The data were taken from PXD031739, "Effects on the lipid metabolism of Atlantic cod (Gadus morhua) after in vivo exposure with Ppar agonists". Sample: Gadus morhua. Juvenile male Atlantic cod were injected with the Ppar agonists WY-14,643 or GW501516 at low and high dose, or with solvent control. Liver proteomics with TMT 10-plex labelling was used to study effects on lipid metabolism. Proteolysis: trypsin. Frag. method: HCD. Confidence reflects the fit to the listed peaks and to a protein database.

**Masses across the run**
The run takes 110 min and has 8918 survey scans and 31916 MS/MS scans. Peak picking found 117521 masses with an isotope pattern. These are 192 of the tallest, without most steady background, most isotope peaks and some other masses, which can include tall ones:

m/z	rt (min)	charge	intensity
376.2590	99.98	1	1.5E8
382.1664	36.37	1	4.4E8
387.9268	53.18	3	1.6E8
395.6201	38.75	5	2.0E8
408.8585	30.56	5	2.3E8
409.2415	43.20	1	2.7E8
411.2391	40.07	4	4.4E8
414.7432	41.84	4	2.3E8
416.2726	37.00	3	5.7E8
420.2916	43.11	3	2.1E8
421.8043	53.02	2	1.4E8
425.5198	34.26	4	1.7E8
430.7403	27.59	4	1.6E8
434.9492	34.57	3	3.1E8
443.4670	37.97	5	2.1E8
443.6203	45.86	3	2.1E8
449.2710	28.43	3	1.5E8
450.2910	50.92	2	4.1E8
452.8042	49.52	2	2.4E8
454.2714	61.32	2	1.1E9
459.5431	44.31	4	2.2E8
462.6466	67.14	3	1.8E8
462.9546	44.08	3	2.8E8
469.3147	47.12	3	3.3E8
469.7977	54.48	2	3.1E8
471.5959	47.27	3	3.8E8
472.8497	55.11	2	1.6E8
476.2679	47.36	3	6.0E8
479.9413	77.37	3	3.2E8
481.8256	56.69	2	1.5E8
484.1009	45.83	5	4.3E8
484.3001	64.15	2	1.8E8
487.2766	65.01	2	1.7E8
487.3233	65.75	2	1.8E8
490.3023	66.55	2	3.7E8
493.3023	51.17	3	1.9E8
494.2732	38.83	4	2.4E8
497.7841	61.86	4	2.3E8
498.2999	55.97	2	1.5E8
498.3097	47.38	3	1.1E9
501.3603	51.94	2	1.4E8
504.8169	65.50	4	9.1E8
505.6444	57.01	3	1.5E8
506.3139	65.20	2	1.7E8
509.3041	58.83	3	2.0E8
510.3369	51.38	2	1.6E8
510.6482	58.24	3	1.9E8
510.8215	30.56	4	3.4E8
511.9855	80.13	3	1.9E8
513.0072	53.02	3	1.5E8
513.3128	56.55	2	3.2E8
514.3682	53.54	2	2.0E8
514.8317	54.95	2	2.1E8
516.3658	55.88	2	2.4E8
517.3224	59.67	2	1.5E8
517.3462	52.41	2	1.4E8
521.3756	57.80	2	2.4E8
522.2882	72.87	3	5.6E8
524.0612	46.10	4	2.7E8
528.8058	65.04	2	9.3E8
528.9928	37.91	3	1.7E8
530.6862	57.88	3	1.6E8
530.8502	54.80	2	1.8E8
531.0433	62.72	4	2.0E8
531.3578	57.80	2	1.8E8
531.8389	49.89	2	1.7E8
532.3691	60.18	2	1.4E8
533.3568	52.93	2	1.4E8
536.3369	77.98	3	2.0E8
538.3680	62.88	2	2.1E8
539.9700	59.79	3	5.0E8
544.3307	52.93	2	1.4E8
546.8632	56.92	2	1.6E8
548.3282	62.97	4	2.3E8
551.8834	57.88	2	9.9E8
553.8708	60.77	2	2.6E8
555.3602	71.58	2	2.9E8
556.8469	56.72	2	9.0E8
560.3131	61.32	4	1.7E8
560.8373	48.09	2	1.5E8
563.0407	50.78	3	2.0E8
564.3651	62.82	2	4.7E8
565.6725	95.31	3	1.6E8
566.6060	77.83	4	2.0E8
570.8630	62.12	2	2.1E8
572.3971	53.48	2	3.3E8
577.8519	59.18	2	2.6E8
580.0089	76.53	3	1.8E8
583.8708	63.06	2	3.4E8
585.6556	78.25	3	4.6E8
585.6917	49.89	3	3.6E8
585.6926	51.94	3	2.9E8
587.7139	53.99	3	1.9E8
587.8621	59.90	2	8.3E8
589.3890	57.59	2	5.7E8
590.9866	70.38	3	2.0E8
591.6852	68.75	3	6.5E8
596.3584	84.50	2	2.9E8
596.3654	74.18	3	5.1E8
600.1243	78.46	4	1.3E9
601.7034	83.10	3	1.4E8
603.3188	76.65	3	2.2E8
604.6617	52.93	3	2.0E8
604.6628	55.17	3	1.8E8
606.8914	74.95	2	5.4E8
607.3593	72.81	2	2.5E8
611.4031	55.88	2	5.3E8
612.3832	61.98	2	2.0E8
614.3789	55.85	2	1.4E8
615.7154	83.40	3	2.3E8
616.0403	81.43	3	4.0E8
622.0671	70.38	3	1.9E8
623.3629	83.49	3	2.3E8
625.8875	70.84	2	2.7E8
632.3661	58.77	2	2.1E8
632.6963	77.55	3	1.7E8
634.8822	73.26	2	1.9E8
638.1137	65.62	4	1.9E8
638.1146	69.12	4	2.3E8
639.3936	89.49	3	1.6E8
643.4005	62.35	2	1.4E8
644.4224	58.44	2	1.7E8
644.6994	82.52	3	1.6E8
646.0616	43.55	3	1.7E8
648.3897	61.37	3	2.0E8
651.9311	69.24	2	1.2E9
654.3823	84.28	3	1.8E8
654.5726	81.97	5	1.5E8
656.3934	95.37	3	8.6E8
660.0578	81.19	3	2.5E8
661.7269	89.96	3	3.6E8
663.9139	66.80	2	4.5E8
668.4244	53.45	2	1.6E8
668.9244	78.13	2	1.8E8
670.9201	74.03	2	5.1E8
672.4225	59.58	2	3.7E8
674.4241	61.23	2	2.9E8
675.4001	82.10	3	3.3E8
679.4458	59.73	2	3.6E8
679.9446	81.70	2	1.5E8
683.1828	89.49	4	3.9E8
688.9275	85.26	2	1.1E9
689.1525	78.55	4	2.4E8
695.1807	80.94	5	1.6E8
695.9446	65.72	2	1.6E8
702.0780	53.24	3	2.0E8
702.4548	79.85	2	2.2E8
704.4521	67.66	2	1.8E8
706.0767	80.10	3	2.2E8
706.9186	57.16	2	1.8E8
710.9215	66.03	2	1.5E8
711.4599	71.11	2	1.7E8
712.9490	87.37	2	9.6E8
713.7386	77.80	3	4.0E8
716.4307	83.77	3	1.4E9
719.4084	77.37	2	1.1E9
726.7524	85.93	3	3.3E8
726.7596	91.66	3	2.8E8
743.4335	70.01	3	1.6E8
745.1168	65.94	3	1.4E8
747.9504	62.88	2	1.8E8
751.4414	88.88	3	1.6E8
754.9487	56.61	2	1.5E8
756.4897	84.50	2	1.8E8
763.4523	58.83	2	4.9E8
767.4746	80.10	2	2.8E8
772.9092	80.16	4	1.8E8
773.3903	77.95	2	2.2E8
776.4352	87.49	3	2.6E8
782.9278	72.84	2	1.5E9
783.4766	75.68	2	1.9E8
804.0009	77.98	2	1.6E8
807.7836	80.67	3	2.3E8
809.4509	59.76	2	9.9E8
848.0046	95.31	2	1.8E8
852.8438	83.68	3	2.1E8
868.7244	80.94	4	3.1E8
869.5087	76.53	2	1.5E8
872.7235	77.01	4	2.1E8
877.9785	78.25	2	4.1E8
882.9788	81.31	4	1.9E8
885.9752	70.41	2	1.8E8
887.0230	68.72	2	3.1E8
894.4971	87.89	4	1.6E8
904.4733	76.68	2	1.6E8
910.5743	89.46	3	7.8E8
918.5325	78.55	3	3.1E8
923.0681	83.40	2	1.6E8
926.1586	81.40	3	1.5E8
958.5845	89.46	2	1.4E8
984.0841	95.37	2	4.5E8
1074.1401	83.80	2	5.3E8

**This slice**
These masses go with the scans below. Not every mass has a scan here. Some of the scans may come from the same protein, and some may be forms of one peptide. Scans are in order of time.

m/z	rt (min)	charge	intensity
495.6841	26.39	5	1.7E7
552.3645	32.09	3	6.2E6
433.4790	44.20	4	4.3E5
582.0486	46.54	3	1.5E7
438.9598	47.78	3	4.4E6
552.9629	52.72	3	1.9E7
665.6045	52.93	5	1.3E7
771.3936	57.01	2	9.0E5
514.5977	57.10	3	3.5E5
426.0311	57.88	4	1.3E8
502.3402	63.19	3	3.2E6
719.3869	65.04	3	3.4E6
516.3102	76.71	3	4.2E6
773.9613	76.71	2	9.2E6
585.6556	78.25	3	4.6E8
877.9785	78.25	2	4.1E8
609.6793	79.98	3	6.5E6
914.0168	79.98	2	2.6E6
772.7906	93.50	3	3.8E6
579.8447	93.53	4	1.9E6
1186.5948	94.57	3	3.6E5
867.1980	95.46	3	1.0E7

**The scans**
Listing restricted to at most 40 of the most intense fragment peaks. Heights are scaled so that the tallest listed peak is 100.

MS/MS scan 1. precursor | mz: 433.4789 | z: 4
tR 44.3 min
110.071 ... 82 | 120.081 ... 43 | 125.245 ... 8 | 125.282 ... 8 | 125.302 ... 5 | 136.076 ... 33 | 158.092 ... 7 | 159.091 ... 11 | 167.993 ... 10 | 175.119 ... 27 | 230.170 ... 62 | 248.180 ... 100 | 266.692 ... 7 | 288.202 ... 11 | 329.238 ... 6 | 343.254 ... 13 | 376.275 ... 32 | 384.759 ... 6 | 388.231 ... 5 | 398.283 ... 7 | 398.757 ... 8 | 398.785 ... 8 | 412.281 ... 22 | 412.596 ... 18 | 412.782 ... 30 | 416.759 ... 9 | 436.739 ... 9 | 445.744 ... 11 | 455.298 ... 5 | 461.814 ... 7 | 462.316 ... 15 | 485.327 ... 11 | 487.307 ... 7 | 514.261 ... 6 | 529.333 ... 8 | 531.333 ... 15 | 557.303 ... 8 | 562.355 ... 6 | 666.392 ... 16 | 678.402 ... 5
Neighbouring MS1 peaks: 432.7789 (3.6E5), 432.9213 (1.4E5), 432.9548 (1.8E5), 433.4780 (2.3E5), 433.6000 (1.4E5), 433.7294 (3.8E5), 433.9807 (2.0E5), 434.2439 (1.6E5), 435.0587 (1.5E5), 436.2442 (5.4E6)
What it could be:
#1 (+229.16)-IWHHSFYNELR (0.85)
Protein: a variant or close relative of Beta-actin (A0A8C5A3B5)
Assignments:
m/z 175.119: y1
m/z 288.202: y2
m/z 343.254: b1
m/z 529.333: b2
m/z 666.392: b3
m/z 445.744: b5(2+)
m/z 158.092: y1-NH3
m/z 514.261: y4-NH3
m/z 436.739: b5-H2O(2+)
m/z 110.071: imm(H)
m/z 120.081: imm(F)
m/z 136.076: imm(Y)
m/z 159.091: imm(W)
m/z 230.170: cleaved tag

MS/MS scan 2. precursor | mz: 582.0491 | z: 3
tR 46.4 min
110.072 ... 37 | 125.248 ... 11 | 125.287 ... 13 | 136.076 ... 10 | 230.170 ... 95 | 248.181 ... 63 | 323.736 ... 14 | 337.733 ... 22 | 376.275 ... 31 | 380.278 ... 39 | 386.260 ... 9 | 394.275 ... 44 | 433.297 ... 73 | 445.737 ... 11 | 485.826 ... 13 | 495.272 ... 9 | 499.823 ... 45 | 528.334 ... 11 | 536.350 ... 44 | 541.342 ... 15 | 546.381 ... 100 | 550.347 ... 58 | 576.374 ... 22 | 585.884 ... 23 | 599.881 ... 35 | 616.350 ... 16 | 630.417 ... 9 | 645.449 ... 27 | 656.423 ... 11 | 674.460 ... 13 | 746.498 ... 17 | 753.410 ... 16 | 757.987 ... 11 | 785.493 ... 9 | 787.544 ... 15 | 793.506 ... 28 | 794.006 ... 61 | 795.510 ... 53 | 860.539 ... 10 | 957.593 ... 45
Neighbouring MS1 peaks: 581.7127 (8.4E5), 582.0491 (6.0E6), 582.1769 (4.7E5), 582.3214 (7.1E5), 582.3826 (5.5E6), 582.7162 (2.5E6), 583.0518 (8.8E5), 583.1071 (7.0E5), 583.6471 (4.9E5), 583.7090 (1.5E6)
What it could be:
#1 (+229.16)-SK(+229.16)LPNTVLGK(+229.16) (0.99)
Protein: EH domain-containing protein 1 (A0A8C5B066)
Assignments:
m/z 376.275: y1
m/z 433.297: y2
m/z 546.381: y3
m/z 645.449: y4
m/z 746.498: y5
m/z 860.539: y6
m/z 957.593: y7
m/z 674.460: b2
m/z 337.733: b2(2+)
m/z 787.544: b3
m/z 394.275: b3(2+)
m/z 499.823: b5(2+)
m/z 550.347: b6(2+)
m/z 599.881: b7(2+)
m/z 656.423: b8(2+)
m/z 541.342: b6-H2O(2+)
m/z 576.374: p-NH3(3+)
m/z 230.170: cleaved tag

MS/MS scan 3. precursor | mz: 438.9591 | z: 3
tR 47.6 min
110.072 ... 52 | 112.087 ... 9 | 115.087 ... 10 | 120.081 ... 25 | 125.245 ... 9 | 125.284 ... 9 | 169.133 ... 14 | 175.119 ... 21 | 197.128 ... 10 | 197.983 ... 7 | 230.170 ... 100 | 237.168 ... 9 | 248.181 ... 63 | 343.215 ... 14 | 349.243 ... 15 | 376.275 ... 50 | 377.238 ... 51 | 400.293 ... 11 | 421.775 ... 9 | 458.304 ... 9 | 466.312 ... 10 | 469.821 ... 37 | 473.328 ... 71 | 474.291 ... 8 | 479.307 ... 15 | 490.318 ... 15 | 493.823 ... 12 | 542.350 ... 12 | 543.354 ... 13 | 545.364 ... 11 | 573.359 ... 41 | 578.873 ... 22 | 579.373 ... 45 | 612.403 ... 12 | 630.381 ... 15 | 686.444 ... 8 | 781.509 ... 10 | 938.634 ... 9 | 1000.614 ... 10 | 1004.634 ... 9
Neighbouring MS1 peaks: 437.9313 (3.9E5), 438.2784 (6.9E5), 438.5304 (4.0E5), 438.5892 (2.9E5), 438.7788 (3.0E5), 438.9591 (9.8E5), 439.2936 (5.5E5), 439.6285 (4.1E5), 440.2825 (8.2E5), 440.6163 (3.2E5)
What it could be:
#1 (+229.16)-FPVLRPK(+229.16) (0.99)
Protein: EH domain-containing protein 1 (A0A8C5B066)
Assignments:
m/z 376.275: y1
m/z 473.328: y2
m/z 237.168: y2(2+)
m/z 938.634: y6
m/z 469.821: y6(2+)
m/z 377.238: b1
m/z 474.291: b2
m/z 573.359: b3
m/z 686.444: b4
m/z 421.775: b5(2+)
m/z 612.403: y3-NH3
m/z 349.243: a1
m/z 545.364: a3
m/z 169.133: int. PV-CO
m/z 197.128: int. PV
m/z 466.312: int. PVLR
m/z 112.087: imm(R-NH3)
m/z 120.081: imm(F)
m/z 230.170: cleaved tag

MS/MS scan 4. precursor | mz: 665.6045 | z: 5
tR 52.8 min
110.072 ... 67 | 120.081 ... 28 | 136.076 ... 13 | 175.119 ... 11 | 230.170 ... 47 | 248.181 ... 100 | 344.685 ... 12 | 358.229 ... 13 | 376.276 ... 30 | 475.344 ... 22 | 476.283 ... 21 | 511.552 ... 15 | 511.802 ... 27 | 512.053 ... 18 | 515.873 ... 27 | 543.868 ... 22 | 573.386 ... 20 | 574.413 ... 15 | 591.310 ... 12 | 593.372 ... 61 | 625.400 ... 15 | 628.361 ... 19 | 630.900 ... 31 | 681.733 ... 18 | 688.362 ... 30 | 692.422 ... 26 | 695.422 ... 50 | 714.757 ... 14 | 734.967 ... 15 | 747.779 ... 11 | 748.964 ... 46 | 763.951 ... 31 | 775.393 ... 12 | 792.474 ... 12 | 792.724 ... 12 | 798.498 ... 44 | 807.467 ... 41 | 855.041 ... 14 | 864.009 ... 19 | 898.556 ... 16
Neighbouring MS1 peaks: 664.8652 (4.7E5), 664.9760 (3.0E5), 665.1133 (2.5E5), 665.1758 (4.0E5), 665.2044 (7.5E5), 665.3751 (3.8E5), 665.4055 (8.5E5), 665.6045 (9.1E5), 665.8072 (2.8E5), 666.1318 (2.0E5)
What it could be:
#1 (+229.16)-QVGNVTK(+229.16)PTIVISHEDDK(+229.16)VVVK(+229.16) isolated at M+2 (0.99)
Protein: Cellular retinoic acid-binding protein 1 (fabp7a, A0A8C5F734)
Assignments:
m/z 376.276: y1
m/z 475.344: y2
m/z 574.413: y3
m/z 515.873: y5(2+)
m/z 573.386: y6(2+)
m/z 630.900: y7(2+)
m/z 695.422: y8(2+)
m/z 763.951: y9(2+)
m/z 807.467: y10(2+)
m/z 864.009: y11(2+)
m/z 358.229: b1
m/z 628.361: b4
m/z 593.372: b7(2+)
m/z 692.422: b9(2+)
m/z 748.964: b10(2+)
m/z 798.498: b11(2+)
m/z 855.041: b12(2+)
m/z 898.556: b13(2+)
m/z 110.072: imm(H)
m/z 230.170: cleaved tag

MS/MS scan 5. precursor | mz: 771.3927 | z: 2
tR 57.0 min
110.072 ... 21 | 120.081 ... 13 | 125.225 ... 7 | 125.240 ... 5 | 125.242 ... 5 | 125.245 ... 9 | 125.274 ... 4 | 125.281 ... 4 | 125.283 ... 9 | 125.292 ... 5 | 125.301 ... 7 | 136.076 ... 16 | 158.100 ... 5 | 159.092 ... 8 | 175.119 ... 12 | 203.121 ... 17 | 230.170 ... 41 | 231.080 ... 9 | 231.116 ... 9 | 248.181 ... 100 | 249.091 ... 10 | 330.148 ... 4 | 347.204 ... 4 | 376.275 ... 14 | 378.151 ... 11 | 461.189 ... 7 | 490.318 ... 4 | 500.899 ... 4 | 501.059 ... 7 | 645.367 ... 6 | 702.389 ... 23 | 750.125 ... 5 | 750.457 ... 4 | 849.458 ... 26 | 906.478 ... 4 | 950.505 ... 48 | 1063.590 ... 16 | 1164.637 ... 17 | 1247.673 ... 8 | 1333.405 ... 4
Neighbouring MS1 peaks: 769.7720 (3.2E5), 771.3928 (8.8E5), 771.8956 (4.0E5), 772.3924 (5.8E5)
What it could be:
#1 MVM(+15.99)TLTFGGIQATR (0.98)
Protein: Cellular retinoic acid-binding protein 1 (fabp7a, A0A8C5F734)
Assignments:
m/z 175.119: y1
m/z 347.204: y3
m/z 645.367: y6
m/z 702.389: y7
m/z 849.458: y8
m/z 950.505: y9
m/z 1063.590: y10
m/z 1164.637: y11
m/z 231.116: b2
m/z 378.151: b3
m/z 1247.673: y12-CH4SO
m/z 461.189: b4-H2O
m/z 203.121: a2
m/z 120.081: imm(F)

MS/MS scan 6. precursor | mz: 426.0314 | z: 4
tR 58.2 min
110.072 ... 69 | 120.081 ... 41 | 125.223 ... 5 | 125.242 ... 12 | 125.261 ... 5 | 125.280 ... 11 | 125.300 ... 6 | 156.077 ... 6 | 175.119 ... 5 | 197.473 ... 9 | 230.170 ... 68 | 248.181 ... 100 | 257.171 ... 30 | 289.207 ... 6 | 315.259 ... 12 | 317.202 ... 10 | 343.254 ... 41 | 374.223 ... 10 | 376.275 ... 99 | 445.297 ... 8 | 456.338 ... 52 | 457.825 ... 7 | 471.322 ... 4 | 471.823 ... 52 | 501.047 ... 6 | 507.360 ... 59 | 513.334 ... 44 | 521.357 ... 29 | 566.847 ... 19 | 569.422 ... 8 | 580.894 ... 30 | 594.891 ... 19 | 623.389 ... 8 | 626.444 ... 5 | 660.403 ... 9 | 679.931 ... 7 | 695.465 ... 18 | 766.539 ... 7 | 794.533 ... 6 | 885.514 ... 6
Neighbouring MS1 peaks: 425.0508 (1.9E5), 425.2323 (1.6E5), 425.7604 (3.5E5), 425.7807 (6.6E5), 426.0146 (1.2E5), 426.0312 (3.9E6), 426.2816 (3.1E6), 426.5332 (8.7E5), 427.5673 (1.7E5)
What it could be: none found

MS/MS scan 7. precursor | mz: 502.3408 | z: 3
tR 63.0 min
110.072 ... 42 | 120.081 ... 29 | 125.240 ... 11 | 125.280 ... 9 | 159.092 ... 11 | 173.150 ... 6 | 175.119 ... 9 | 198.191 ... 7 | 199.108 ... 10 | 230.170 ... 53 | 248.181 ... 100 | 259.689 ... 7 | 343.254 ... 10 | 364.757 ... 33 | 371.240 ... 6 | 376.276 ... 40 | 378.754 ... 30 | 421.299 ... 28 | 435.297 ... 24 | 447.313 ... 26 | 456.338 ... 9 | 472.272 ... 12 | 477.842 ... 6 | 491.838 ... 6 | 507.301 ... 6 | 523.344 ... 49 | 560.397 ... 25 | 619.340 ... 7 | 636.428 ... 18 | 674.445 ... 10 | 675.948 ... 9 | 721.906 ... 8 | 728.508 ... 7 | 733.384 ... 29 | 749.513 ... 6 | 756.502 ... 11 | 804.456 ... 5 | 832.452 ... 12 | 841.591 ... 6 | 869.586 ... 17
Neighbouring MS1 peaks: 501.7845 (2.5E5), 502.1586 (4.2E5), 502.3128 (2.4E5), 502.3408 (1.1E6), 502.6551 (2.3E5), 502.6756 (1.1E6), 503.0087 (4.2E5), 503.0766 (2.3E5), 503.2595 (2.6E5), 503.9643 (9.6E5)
What it could be:
#1 (+229.16)-RSLIGLLFK(+229.16) (0.30)
Protein: Leucine rich repeat containing 59 (lrrc59, A0A8C5AGR3), if the peptide is right
Assignments:
m/z 376.276: y1
m/z 523.344: y2
m/z 636.428: y3
m/z 749.513: y4
m/z 756.502: b5
m/z 378.754: b5(2+)
m/z 869.586: b6
m/z 435.297: b6(2+)
m/z 491.838: b7(2+)
m/z 728.508: a5
m/z 841.591: a6
m/z 120.081: imm(F)
m/z 230.170: cleaved tag

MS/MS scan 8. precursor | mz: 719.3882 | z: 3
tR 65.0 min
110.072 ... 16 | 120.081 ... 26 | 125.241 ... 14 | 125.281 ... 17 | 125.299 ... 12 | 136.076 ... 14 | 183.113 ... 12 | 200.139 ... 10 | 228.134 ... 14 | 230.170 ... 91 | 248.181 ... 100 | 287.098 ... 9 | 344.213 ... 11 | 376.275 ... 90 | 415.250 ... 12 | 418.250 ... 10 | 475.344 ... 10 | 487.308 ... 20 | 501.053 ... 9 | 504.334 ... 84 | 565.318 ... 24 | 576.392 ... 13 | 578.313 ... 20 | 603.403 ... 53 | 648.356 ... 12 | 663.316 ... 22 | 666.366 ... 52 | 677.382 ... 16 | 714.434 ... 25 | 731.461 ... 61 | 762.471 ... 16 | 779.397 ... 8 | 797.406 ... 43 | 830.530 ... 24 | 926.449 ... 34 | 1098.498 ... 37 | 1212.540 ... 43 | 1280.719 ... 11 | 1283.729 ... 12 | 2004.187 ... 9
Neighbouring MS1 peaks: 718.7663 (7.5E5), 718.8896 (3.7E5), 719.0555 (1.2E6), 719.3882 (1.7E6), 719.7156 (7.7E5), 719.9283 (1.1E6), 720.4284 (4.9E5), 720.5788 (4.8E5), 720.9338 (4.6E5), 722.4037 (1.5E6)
What it could be:
#1 (+229.16)-STFTMEGDNLVQVQK(+229.16) isolated at M+1 (0.99)
Protein: Cellular retinoic acid-binding protein 1 (fabp7a, A0A8C5F734)
Assignments:
m/z 376.275: y1
m/z 504.334: y2
m/z 603.403: y3
m/z 731.461: y4
m/z 830.530: y5
m/z 418.250: b2
m/z 565.318: b3
m/z 666.366: b4
m/z 797.406: b5
m/z 926.449: b6
m/z 1098.498: b8
m/z 1212.540: b9
m/z 487.308: y2-NH3
m/z 714.434: y4-NH3
m/z 648.356: b4-H2O
m/z 779.397: b5-H2O
m/z 200.139: int. NL-CO
m/z 228.134: int. NL
m/z 287.098: int. GDN
m/z 120.081: imm(F)
m/z 230.170: cleaved tag

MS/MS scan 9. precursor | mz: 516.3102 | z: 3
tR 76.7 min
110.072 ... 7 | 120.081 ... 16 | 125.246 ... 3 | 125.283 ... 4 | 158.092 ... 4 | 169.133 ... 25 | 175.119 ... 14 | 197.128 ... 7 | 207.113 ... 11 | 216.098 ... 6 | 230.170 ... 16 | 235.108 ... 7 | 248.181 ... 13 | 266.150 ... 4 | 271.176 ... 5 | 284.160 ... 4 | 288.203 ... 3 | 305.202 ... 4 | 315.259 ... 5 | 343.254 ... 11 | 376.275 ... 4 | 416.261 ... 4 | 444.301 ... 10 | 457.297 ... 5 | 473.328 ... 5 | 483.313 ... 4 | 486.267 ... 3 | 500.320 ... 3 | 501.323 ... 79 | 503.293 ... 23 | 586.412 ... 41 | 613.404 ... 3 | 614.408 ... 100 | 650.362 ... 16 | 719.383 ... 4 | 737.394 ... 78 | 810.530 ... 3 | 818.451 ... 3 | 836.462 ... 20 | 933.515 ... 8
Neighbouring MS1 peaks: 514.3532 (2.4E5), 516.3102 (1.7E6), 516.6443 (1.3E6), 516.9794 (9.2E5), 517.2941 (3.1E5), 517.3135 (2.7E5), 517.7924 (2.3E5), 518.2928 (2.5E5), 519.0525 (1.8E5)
What it could be:
#1 (+229.16)-LTGLPVSFSQLR (0.99)
Protein: Leucine rich repeat containing 59 (lrrc59, A0A8C5AGR3)
Assignments:
m/z 175.119: y1
m/z 288.203: y2
m/z 416.261: y3
m/z 503.293: y4
m/z 650.362: y5
m/z 737.394: y6
m/z 836.462: y7
m/z 933.515: y8
m/z 343.254: b1
m/z 444.301: b2
m/z 501.323: b3
m/z 614.408: b4
m/z 810.530: b6
m/z 158.092: y1-NH3
m/z 271.176: y2-NH3
m/z 486.267: y4-NH3
m/z 719.383: y6-H2O
m/z 818.451: y7-H2O
m/z 483.313: b3-H2O
m/z 315.259: a1
m/z 473.328: a3
m/z 586.412: a4
m/z 169.133: int. PV-CO
m/z 197.128: int. PV
m/z 207.113: int. SF-CO
m/z 216.098: int. SQ
m/z 235.108: int. SF
m/z 266.150: int. PVS-H2O
m/z 284.160: int. PVS
m/z 120.081: imm(F)
m/z 230.170: cleaved tag

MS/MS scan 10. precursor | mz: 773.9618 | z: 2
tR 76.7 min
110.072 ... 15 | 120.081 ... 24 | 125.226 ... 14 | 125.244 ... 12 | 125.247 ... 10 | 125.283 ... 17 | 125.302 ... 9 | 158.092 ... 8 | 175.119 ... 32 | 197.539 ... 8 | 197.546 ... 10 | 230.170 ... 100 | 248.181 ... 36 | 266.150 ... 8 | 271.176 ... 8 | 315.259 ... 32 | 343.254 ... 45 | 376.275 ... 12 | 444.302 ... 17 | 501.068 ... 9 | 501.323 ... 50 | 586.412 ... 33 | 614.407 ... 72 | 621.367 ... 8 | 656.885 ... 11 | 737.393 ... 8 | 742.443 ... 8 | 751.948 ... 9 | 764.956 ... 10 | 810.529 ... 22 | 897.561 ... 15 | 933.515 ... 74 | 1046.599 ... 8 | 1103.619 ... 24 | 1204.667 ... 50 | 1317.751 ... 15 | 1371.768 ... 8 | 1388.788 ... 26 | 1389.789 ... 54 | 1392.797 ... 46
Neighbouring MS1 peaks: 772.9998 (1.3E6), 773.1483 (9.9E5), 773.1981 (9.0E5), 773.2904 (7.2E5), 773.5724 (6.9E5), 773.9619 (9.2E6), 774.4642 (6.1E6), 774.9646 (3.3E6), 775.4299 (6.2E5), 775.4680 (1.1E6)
The same neutral mass as scan 9, in a different charge state and at about the same time. Shared peaks include that scan's b1, b2, b3, b4, b6, y1, y6 and y8.
What it could be:
#1 (+229.16)-LTGLPVSFSQLR (0.99)
Protein: Leucine rich repeat containing 59 (lrrc59, A0A8C5AGR3)
Assignments:
m/z 175.119: y1
m/z 737.393: y6
m/z 933.515: y8
m/z 1046.599: y9
m/z 1103.619: y10
m/z 1204.667: y11
m/z 343.254: b1
m/z 444.302: b2
m/z 501.323: b3
m/z 614.407: b4
m/z 810.529: b6
m/z 897.561: b7
m/z 158.092: y1-NH3
m/z 271.176: y2-NH3
m/z 315.259: a1
m/z 586.412: a4
m/z 764.956: p-H2O(2+)
m/z 120.081: imm(F)
m/z 230.170: cleaved tag

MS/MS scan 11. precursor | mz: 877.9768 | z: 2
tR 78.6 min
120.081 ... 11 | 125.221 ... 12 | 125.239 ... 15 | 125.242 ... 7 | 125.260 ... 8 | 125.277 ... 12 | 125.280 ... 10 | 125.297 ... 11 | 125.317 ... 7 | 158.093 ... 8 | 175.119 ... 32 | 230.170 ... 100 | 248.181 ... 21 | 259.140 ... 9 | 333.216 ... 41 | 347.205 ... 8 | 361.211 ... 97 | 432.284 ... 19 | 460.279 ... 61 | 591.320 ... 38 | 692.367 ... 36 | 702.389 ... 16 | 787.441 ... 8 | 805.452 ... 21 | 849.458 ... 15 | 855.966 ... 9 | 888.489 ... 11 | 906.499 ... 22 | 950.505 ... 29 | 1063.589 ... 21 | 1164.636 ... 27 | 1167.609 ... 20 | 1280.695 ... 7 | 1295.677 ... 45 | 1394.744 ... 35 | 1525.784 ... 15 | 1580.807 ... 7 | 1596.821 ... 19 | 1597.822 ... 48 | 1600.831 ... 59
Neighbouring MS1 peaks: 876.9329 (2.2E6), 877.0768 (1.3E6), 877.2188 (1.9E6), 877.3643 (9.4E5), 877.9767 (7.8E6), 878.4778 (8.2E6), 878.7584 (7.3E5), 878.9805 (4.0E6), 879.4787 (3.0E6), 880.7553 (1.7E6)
Against scan 5, the neutral mass is about 213.17 Da heavier. Shared peaks include that scan's y1, y3, y7, y8, y9, y10 and y11. Moved by the same mass: that scan's b3 to 591.320.
What it could be:
#1 (+229.16)-MVMTLTFGGIQATR (0.99)
Protein: Cellular retinoic acid-binding protein 1 (fabp7a, A0A8C5F734)
Assignments:
m/z 175.119: y1
m/z 347.205: y3
m/z 702.389: y7
m/z 849.458: y8
m/z 950.505: y9
m/z 1063.589: y10
m/z 1164.636: y11
m/z 1295.677: y12
m/z 1394.744: y13
m/z 361.211: b1
m/z 460.279: b2
m/z 591.320: b3
m/z 692.367: b4
m/z 805.452: b5
m/z 906.499: b6
m/z 1167.609: b9
m/z 1280.695: b10
m/z 158.093: y1-NH3
m/z 259.140: y2-NH3
m/z 787.441: b5-H2O
m/z 888.489: b6-H2O
m/z 333.216: a1
m/z 432.284: a2
m/z 120.081: imm(F)
m/z 230.170: cleaved tag

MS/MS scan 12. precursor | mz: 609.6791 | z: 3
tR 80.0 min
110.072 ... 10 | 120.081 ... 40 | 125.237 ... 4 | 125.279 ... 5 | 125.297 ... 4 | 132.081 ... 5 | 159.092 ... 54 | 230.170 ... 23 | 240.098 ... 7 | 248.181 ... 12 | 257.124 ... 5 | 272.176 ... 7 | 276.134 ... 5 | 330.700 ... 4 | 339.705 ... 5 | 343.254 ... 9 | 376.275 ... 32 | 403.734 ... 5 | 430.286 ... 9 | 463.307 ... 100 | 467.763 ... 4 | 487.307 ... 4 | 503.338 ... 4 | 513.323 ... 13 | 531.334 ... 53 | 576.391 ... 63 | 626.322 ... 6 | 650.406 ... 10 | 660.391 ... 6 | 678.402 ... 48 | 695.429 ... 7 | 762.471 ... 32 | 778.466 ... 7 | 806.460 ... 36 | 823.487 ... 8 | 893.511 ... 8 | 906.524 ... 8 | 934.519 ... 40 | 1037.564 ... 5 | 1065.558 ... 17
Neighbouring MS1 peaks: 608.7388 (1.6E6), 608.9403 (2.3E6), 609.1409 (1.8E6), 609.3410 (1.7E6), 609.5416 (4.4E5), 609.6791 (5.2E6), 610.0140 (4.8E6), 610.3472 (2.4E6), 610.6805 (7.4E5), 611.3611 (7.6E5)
What it could be:
#1 (+229.16)-LSTFQQMWISK(+229.16) (0.99)
Protein: Beta-actin (A0A8C5A3B5)
Assignments:
m/z 376.275: y1
m/z 463.307: y2
m/z 576.391: y3
m/z 762.471: y4
m/z 893.511: y5
m/z 343.254: b1
m/z 430.286: b2
m/z 531.334: b3
m/z 678.402: b4
m/z 806.460: b5
m/z 934.519: b6
m/z 1065.558: b7
m/z 513.323: b3-H2O
m/z 660.391: b4-H2O
m/z 503.338: a3
m/z 650.406: a4
m/z 778.466: a5
m/z 906.524: a6
m/z 1037.564: a7
m/z 257.124: int. QQ
m/z 276.134: int. FQ
m/z 120.081: imm(F)
m/z 159.092: imm(W)
m/z 230.170: cleaved tag

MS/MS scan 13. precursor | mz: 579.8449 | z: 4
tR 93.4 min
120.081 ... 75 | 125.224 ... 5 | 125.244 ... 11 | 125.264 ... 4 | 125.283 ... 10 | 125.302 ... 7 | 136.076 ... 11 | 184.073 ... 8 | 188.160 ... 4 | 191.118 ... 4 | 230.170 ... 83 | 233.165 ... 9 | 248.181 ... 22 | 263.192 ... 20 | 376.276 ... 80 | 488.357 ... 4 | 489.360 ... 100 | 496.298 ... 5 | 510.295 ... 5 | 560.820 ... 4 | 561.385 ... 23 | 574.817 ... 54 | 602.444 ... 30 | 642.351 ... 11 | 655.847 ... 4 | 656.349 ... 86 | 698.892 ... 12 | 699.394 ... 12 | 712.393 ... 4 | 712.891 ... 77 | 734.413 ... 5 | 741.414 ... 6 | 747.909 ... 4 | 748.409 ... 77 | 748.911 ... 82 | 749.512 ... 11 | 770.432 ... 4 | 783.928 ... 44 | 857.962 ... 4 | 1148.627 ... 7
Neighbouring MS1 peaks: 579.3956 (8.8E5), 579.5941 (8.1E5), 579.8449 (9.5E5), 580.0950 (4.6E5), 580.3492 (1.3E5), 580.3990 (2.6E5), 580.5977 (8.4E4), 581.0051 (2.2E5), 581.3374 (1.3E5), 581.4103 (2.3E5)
What it could be:
#1 (+229.16)-DRPPNPIEYLAAFLLK(+229.16) isolated at M+1 (0.99)
Protein: Protein dpy-30 homolog (A0A8C4ZI20)
Assignments:
m/z 376.276: y1
m/z 489.360: y2
m/z 602.444: y3
m/z 749.512: y4
m/z 510.295: b7(2+)
m/z 1148.627: b8
m/z 574.817: b8(2+)
m/z 656.349: b9(2+)
m/z 712.891: b10(2+)
m/z 748.409: b11(2+)
m/z 783.928: b12(2+)
m/z 120.081: imm(F)
m/z 136.076: imm(Y)
m/z 230.170: cleaved tag
m/z 748.911: b11(2+) isotope

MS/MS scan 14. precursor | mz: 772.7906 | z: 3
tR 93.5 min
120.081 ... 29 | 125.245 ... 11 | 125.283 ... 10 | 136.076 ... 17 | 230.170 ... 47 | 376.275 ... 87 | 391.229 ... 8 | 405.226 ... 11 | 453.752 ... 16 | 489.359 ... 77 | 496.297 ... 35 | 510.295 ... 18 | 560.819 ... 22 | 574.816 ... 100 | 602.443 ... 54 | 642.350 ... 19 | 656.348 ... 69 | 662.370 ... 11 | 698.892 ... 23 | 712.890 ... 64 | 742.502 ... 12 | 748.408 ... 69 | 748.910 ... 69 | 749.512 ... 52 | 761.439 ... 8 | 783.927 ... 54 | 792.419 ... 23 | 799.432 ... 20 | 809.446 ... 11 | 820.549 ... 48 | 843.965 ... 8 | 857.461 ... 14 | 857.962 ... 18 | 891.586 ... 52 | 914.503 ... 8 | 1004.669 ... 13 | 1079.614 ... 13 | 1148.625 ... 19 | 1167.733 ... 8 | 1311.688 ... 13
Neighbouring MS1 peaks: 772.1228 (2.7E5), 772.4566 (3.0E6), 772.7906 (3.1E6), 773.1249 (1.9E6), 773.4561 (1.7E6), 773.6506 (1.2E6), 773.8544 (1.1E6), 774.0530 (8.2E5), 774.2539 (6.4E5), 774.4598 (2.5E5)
What it could be:
#1 (+229.16)-DRPPNPIEYLAAFLLK(+229.16) isolated at M+1 (0.99)
Protein: Protein dpy-30 homolog (A0A8C4ZI20)
Assignments:
m/z 376.275: y1
m/z 489.359: y2
m/z 602.443: y3
m/z 749.512: y4
m/z 820.549: y5
m/z 891.586: y6
m/z 1004.669: y7
m/z 1167.733: y8
m/z 809.446: b5
m/z 405.226: b5(2+)
m/z 453.752: b6(2+)
m/z 510.295: b7(2+)
m/z 1148.625: b8
m/z 574.816: b8(2+)
m/z 1311.688: b9
m/z 656.348: b9(2+)
m/z 712.890: b10(2+)
m/z 748.408: b11(2+)
m/z 783.927: b12(2+)
m/z 857.461: b13(2+)
m/z 792.419: b5-NH3
m/z 120.081: imm(F)
m/z 136.076: imm(Y)
m/z 230.170: cleaved tag
m/z 748.910: b11(2+) isotope
m/z 857.962: b13(2+) isotope

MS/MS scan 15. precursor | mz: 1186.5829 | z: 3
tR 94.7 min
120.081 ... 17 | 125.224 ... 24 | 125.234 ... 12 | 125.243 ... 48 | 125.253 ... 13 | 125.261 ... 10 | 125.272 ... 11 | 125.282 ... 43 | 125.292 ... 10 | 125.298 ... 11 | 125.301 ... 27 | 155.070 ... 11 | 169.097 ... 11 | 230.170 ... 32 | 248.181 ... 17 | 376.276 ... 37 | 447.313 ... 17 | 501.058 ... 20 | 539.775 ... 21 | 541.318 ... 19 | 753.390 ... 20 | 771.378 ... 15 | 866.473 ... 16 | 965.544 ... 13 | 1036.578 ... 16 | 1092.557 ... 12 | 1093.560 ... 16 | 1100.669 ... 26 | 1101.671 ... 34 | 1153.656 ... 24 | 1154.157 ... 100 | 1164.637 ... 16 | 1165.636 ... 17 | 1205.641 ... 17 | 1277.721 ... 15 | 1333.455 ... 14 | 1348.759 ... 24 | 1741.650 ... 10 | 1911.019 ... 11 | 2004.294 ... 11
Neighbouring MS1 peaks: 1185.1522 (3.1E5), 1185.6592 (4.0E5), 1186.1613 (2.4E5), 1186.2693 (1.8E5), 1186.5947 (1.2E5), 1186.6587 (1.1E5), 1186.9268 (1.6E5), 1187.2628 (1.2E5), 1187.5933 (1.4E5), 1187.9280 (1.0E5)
What it could be:
#1 (+229.16)-M(+15.99)TQIMFETFNAPC(+57.02)MYVAIQAVLSLYASGR (0.40)
#2 (+229.16)-MTQIM(+15.99)FETFNAPC(+57.02)MYVAIQAVLSLYASGR (0.40)
#3 (+229.16)-MTQIMFETFNAPC(+57.02)M(+15.99)YVAIQAVLSLYASGR (0.10)
Protein: a variant or close relative of Beta-actin (A0A8C5A3B5)
Assignments for the first candidate:
m/z 753.390: y7
m/z 866.473: y8
m/z 965.544: y9
m/z 1036.578: y10
m/z 1164.637: y11
m/z 1277.721: y12
m/z 1348.759: y13
m/z 1092.557: y20(2+)
m/z 120.081: imm(F)
m/z 230.170: cleaved tag
m/z 1165.636: y11 isotope

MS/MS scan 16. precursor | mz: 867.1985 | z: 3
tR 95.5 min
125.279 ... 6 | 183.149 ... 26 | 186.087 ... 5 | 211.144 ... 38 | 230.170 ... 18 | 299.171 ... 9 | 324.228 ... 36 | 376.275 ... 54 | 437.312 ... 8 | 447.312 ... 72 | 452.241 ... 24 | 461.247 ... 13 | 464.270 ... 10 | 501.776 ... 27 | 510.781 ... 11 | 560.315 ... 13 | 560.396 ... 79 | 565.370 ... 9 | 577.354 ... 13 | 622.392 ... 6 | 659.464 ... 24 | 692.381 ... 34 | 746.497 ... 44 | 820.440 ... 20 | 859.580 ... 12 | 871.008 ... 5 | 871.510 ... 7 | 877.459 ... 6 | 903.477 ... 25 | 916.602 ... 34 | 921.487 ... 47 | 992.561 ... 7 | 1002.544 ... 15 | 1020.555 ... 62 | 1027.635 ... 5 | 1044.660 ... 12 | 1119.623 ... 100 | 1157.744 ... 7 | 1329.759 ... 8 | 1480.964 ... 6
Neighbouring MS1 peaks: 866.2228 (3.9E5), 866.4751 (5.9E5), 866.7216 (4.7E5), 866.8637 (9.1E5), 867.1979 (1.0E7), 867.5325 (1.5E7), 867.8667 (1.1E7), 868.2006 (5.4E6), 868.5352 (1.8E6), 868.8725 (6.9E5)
What it could be:
#1 (+229.16)-AYLDQTVVPILLQGLSVLAK(+229.16) (0.99)
Protein: Protein dpy-30 homolog (A0A8C4ZI20)
Assignments:
m/z 376.275: y1
m/z 447.312: y2
m/z 560.396: y3
m/z 659.464: y4
m/z 746.497: y5
m/z 859.580: y6
m/z 916.602: y7
m/z 1044.660: y8
m/z 1157.744: y9
m/z 1480.964: y12
m/z 464.270: b2
m/z 577.354: b3
m/z 692.381: b4
m/z 820.440: b5
m/z 921.487: b6
m/z 1020.555: b7
m/z 1119.623: b8
m/z 1329.759: b10
m/z 1027.635: y8-NH3
m/z 903.477: b6-H2O
m/z 1002.544: b7-H2O
m/z 992.561: a7
m/z 183.149: int. PI-CO
m/z 186.087: int. QG
m/z 211.144: int. PI
m/z 299.171: int. LQG
m/z 324.228: int. PIL
m/z 437.312: int. PILL
m/z 565.370: int. PILLQ
m/z 622.392: int. PILLQG
m/z 230.170: cleaved tag

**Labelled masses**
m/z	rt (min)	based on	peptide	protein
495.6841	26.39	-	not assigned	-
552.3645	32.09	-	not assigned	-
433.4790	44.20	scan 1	(+229.16)-IWHHSFYNELR	a variant or close relative of Beta-actin (A0A8C5A3B5)
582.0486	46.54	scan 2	(+229.16)-SK(+229.16)LPNTVLGK(+229.16)	EH domain-containing protein 1 (A0A8C5B066)
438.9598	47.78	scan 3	(+229.16)-FPVLRPK(+229.16)	EH domain-containing protein 1 (A0A8C5B066)
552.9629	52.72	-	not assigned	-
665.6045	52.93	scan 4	(+229.16)-QVGNVTK(+229.16)PTIVISHEDDK(+229.16)VVVK(+229.16) isolated at M+2	fabp7a
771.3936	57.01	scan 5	MVM(+15.99)TLTFGGIQATR	fabp7a
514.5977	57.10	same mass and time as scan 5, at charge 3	MVM(+15.99)TLTFGGIQATR	fabp7a
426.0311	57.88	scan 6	not assigned	-
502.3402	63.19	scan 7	(+229.16)-RSLIGLLFK(+229.16) (only a guess)	lrrc59, if the peptide is right
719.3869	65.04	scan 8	(+229.16)-STFTMEGDNLVQVQK(+229.16) isolated at M+1	fabp7a
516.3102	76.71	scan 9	(+229.16)-LTGLPVSFSQLR	lrrc59
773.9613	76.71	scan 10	(+229.16)-LTGLPVSFSQLR	lrrc59
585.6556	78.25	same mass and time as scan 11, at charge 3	(+229.16)-MVMTLTFGGIQATR	fabp7a
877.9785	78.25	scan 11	(+229.16)-MVMTLTFGGIQATR	fabp7a
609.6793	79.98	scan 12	(+229.16)-LSTFQQMWISK(+229.16)	Beta-actin (A0A8C5A3B5)
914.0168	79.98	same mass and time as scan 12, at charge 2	(+229.16)-LSTFQQMWISK(+229.16)	Beta-actin (A0A8C5A3B5)
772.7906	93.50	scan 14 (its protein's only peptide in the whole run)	(+229.16)-DRPPNPIEYLAAFLLK(+229.16) isolated at M+1	Protein dpy-30 homolog (A0A8C4ZI20) (rests on one peptide)
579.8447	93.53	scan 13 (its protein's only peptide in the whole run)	(+229.16)-DRPPNPIEYLAAFLLK(+229.16) isolated at M+1	Protein dpy-30 homolog (A0A8C4ZI20) (rests on one peptide)
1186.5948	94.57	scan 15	(+229.16)-M(+15.99)TQIMFETFNAPC(+57.02)MYVAIQAVLSLYASGR (site uncertain)	a variant or close relative of Beta-actin (A0A8C5A3B5)
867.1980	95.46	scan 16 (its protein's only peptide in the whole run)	(+229.16)-AYLDQTVVPILLQGLSVLAK(+229.16)	Protein dpy-30 homolog (A0A8C4ZI20) (rests on one peptide)

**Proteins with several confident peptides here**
- Scans 1, 12 and 15: 3 peptides of Beta-actin (A0A8C5A3B5) or of its close relatives.
- Scans 2 and 3: 2 peptides of EH domain-containing protein 1 (A0A8C5B066). These scans cover residues 384-390 and 487-496 of its 554 residues.
- Scans 4, 5, 8 and 11: 3 peptides of Cellular retinoic acid-binding protein 1 (fabp7a, A0A8C5F734). These scans cover residues 32-53, 83-97 and 114-127 of its 132 residues.
- Scans 13, 14 and 16: 2 peptides of Protein dpy-30 homolog (A0A8C4ZI20). These scans cover residues 54-89 of its 98 residues.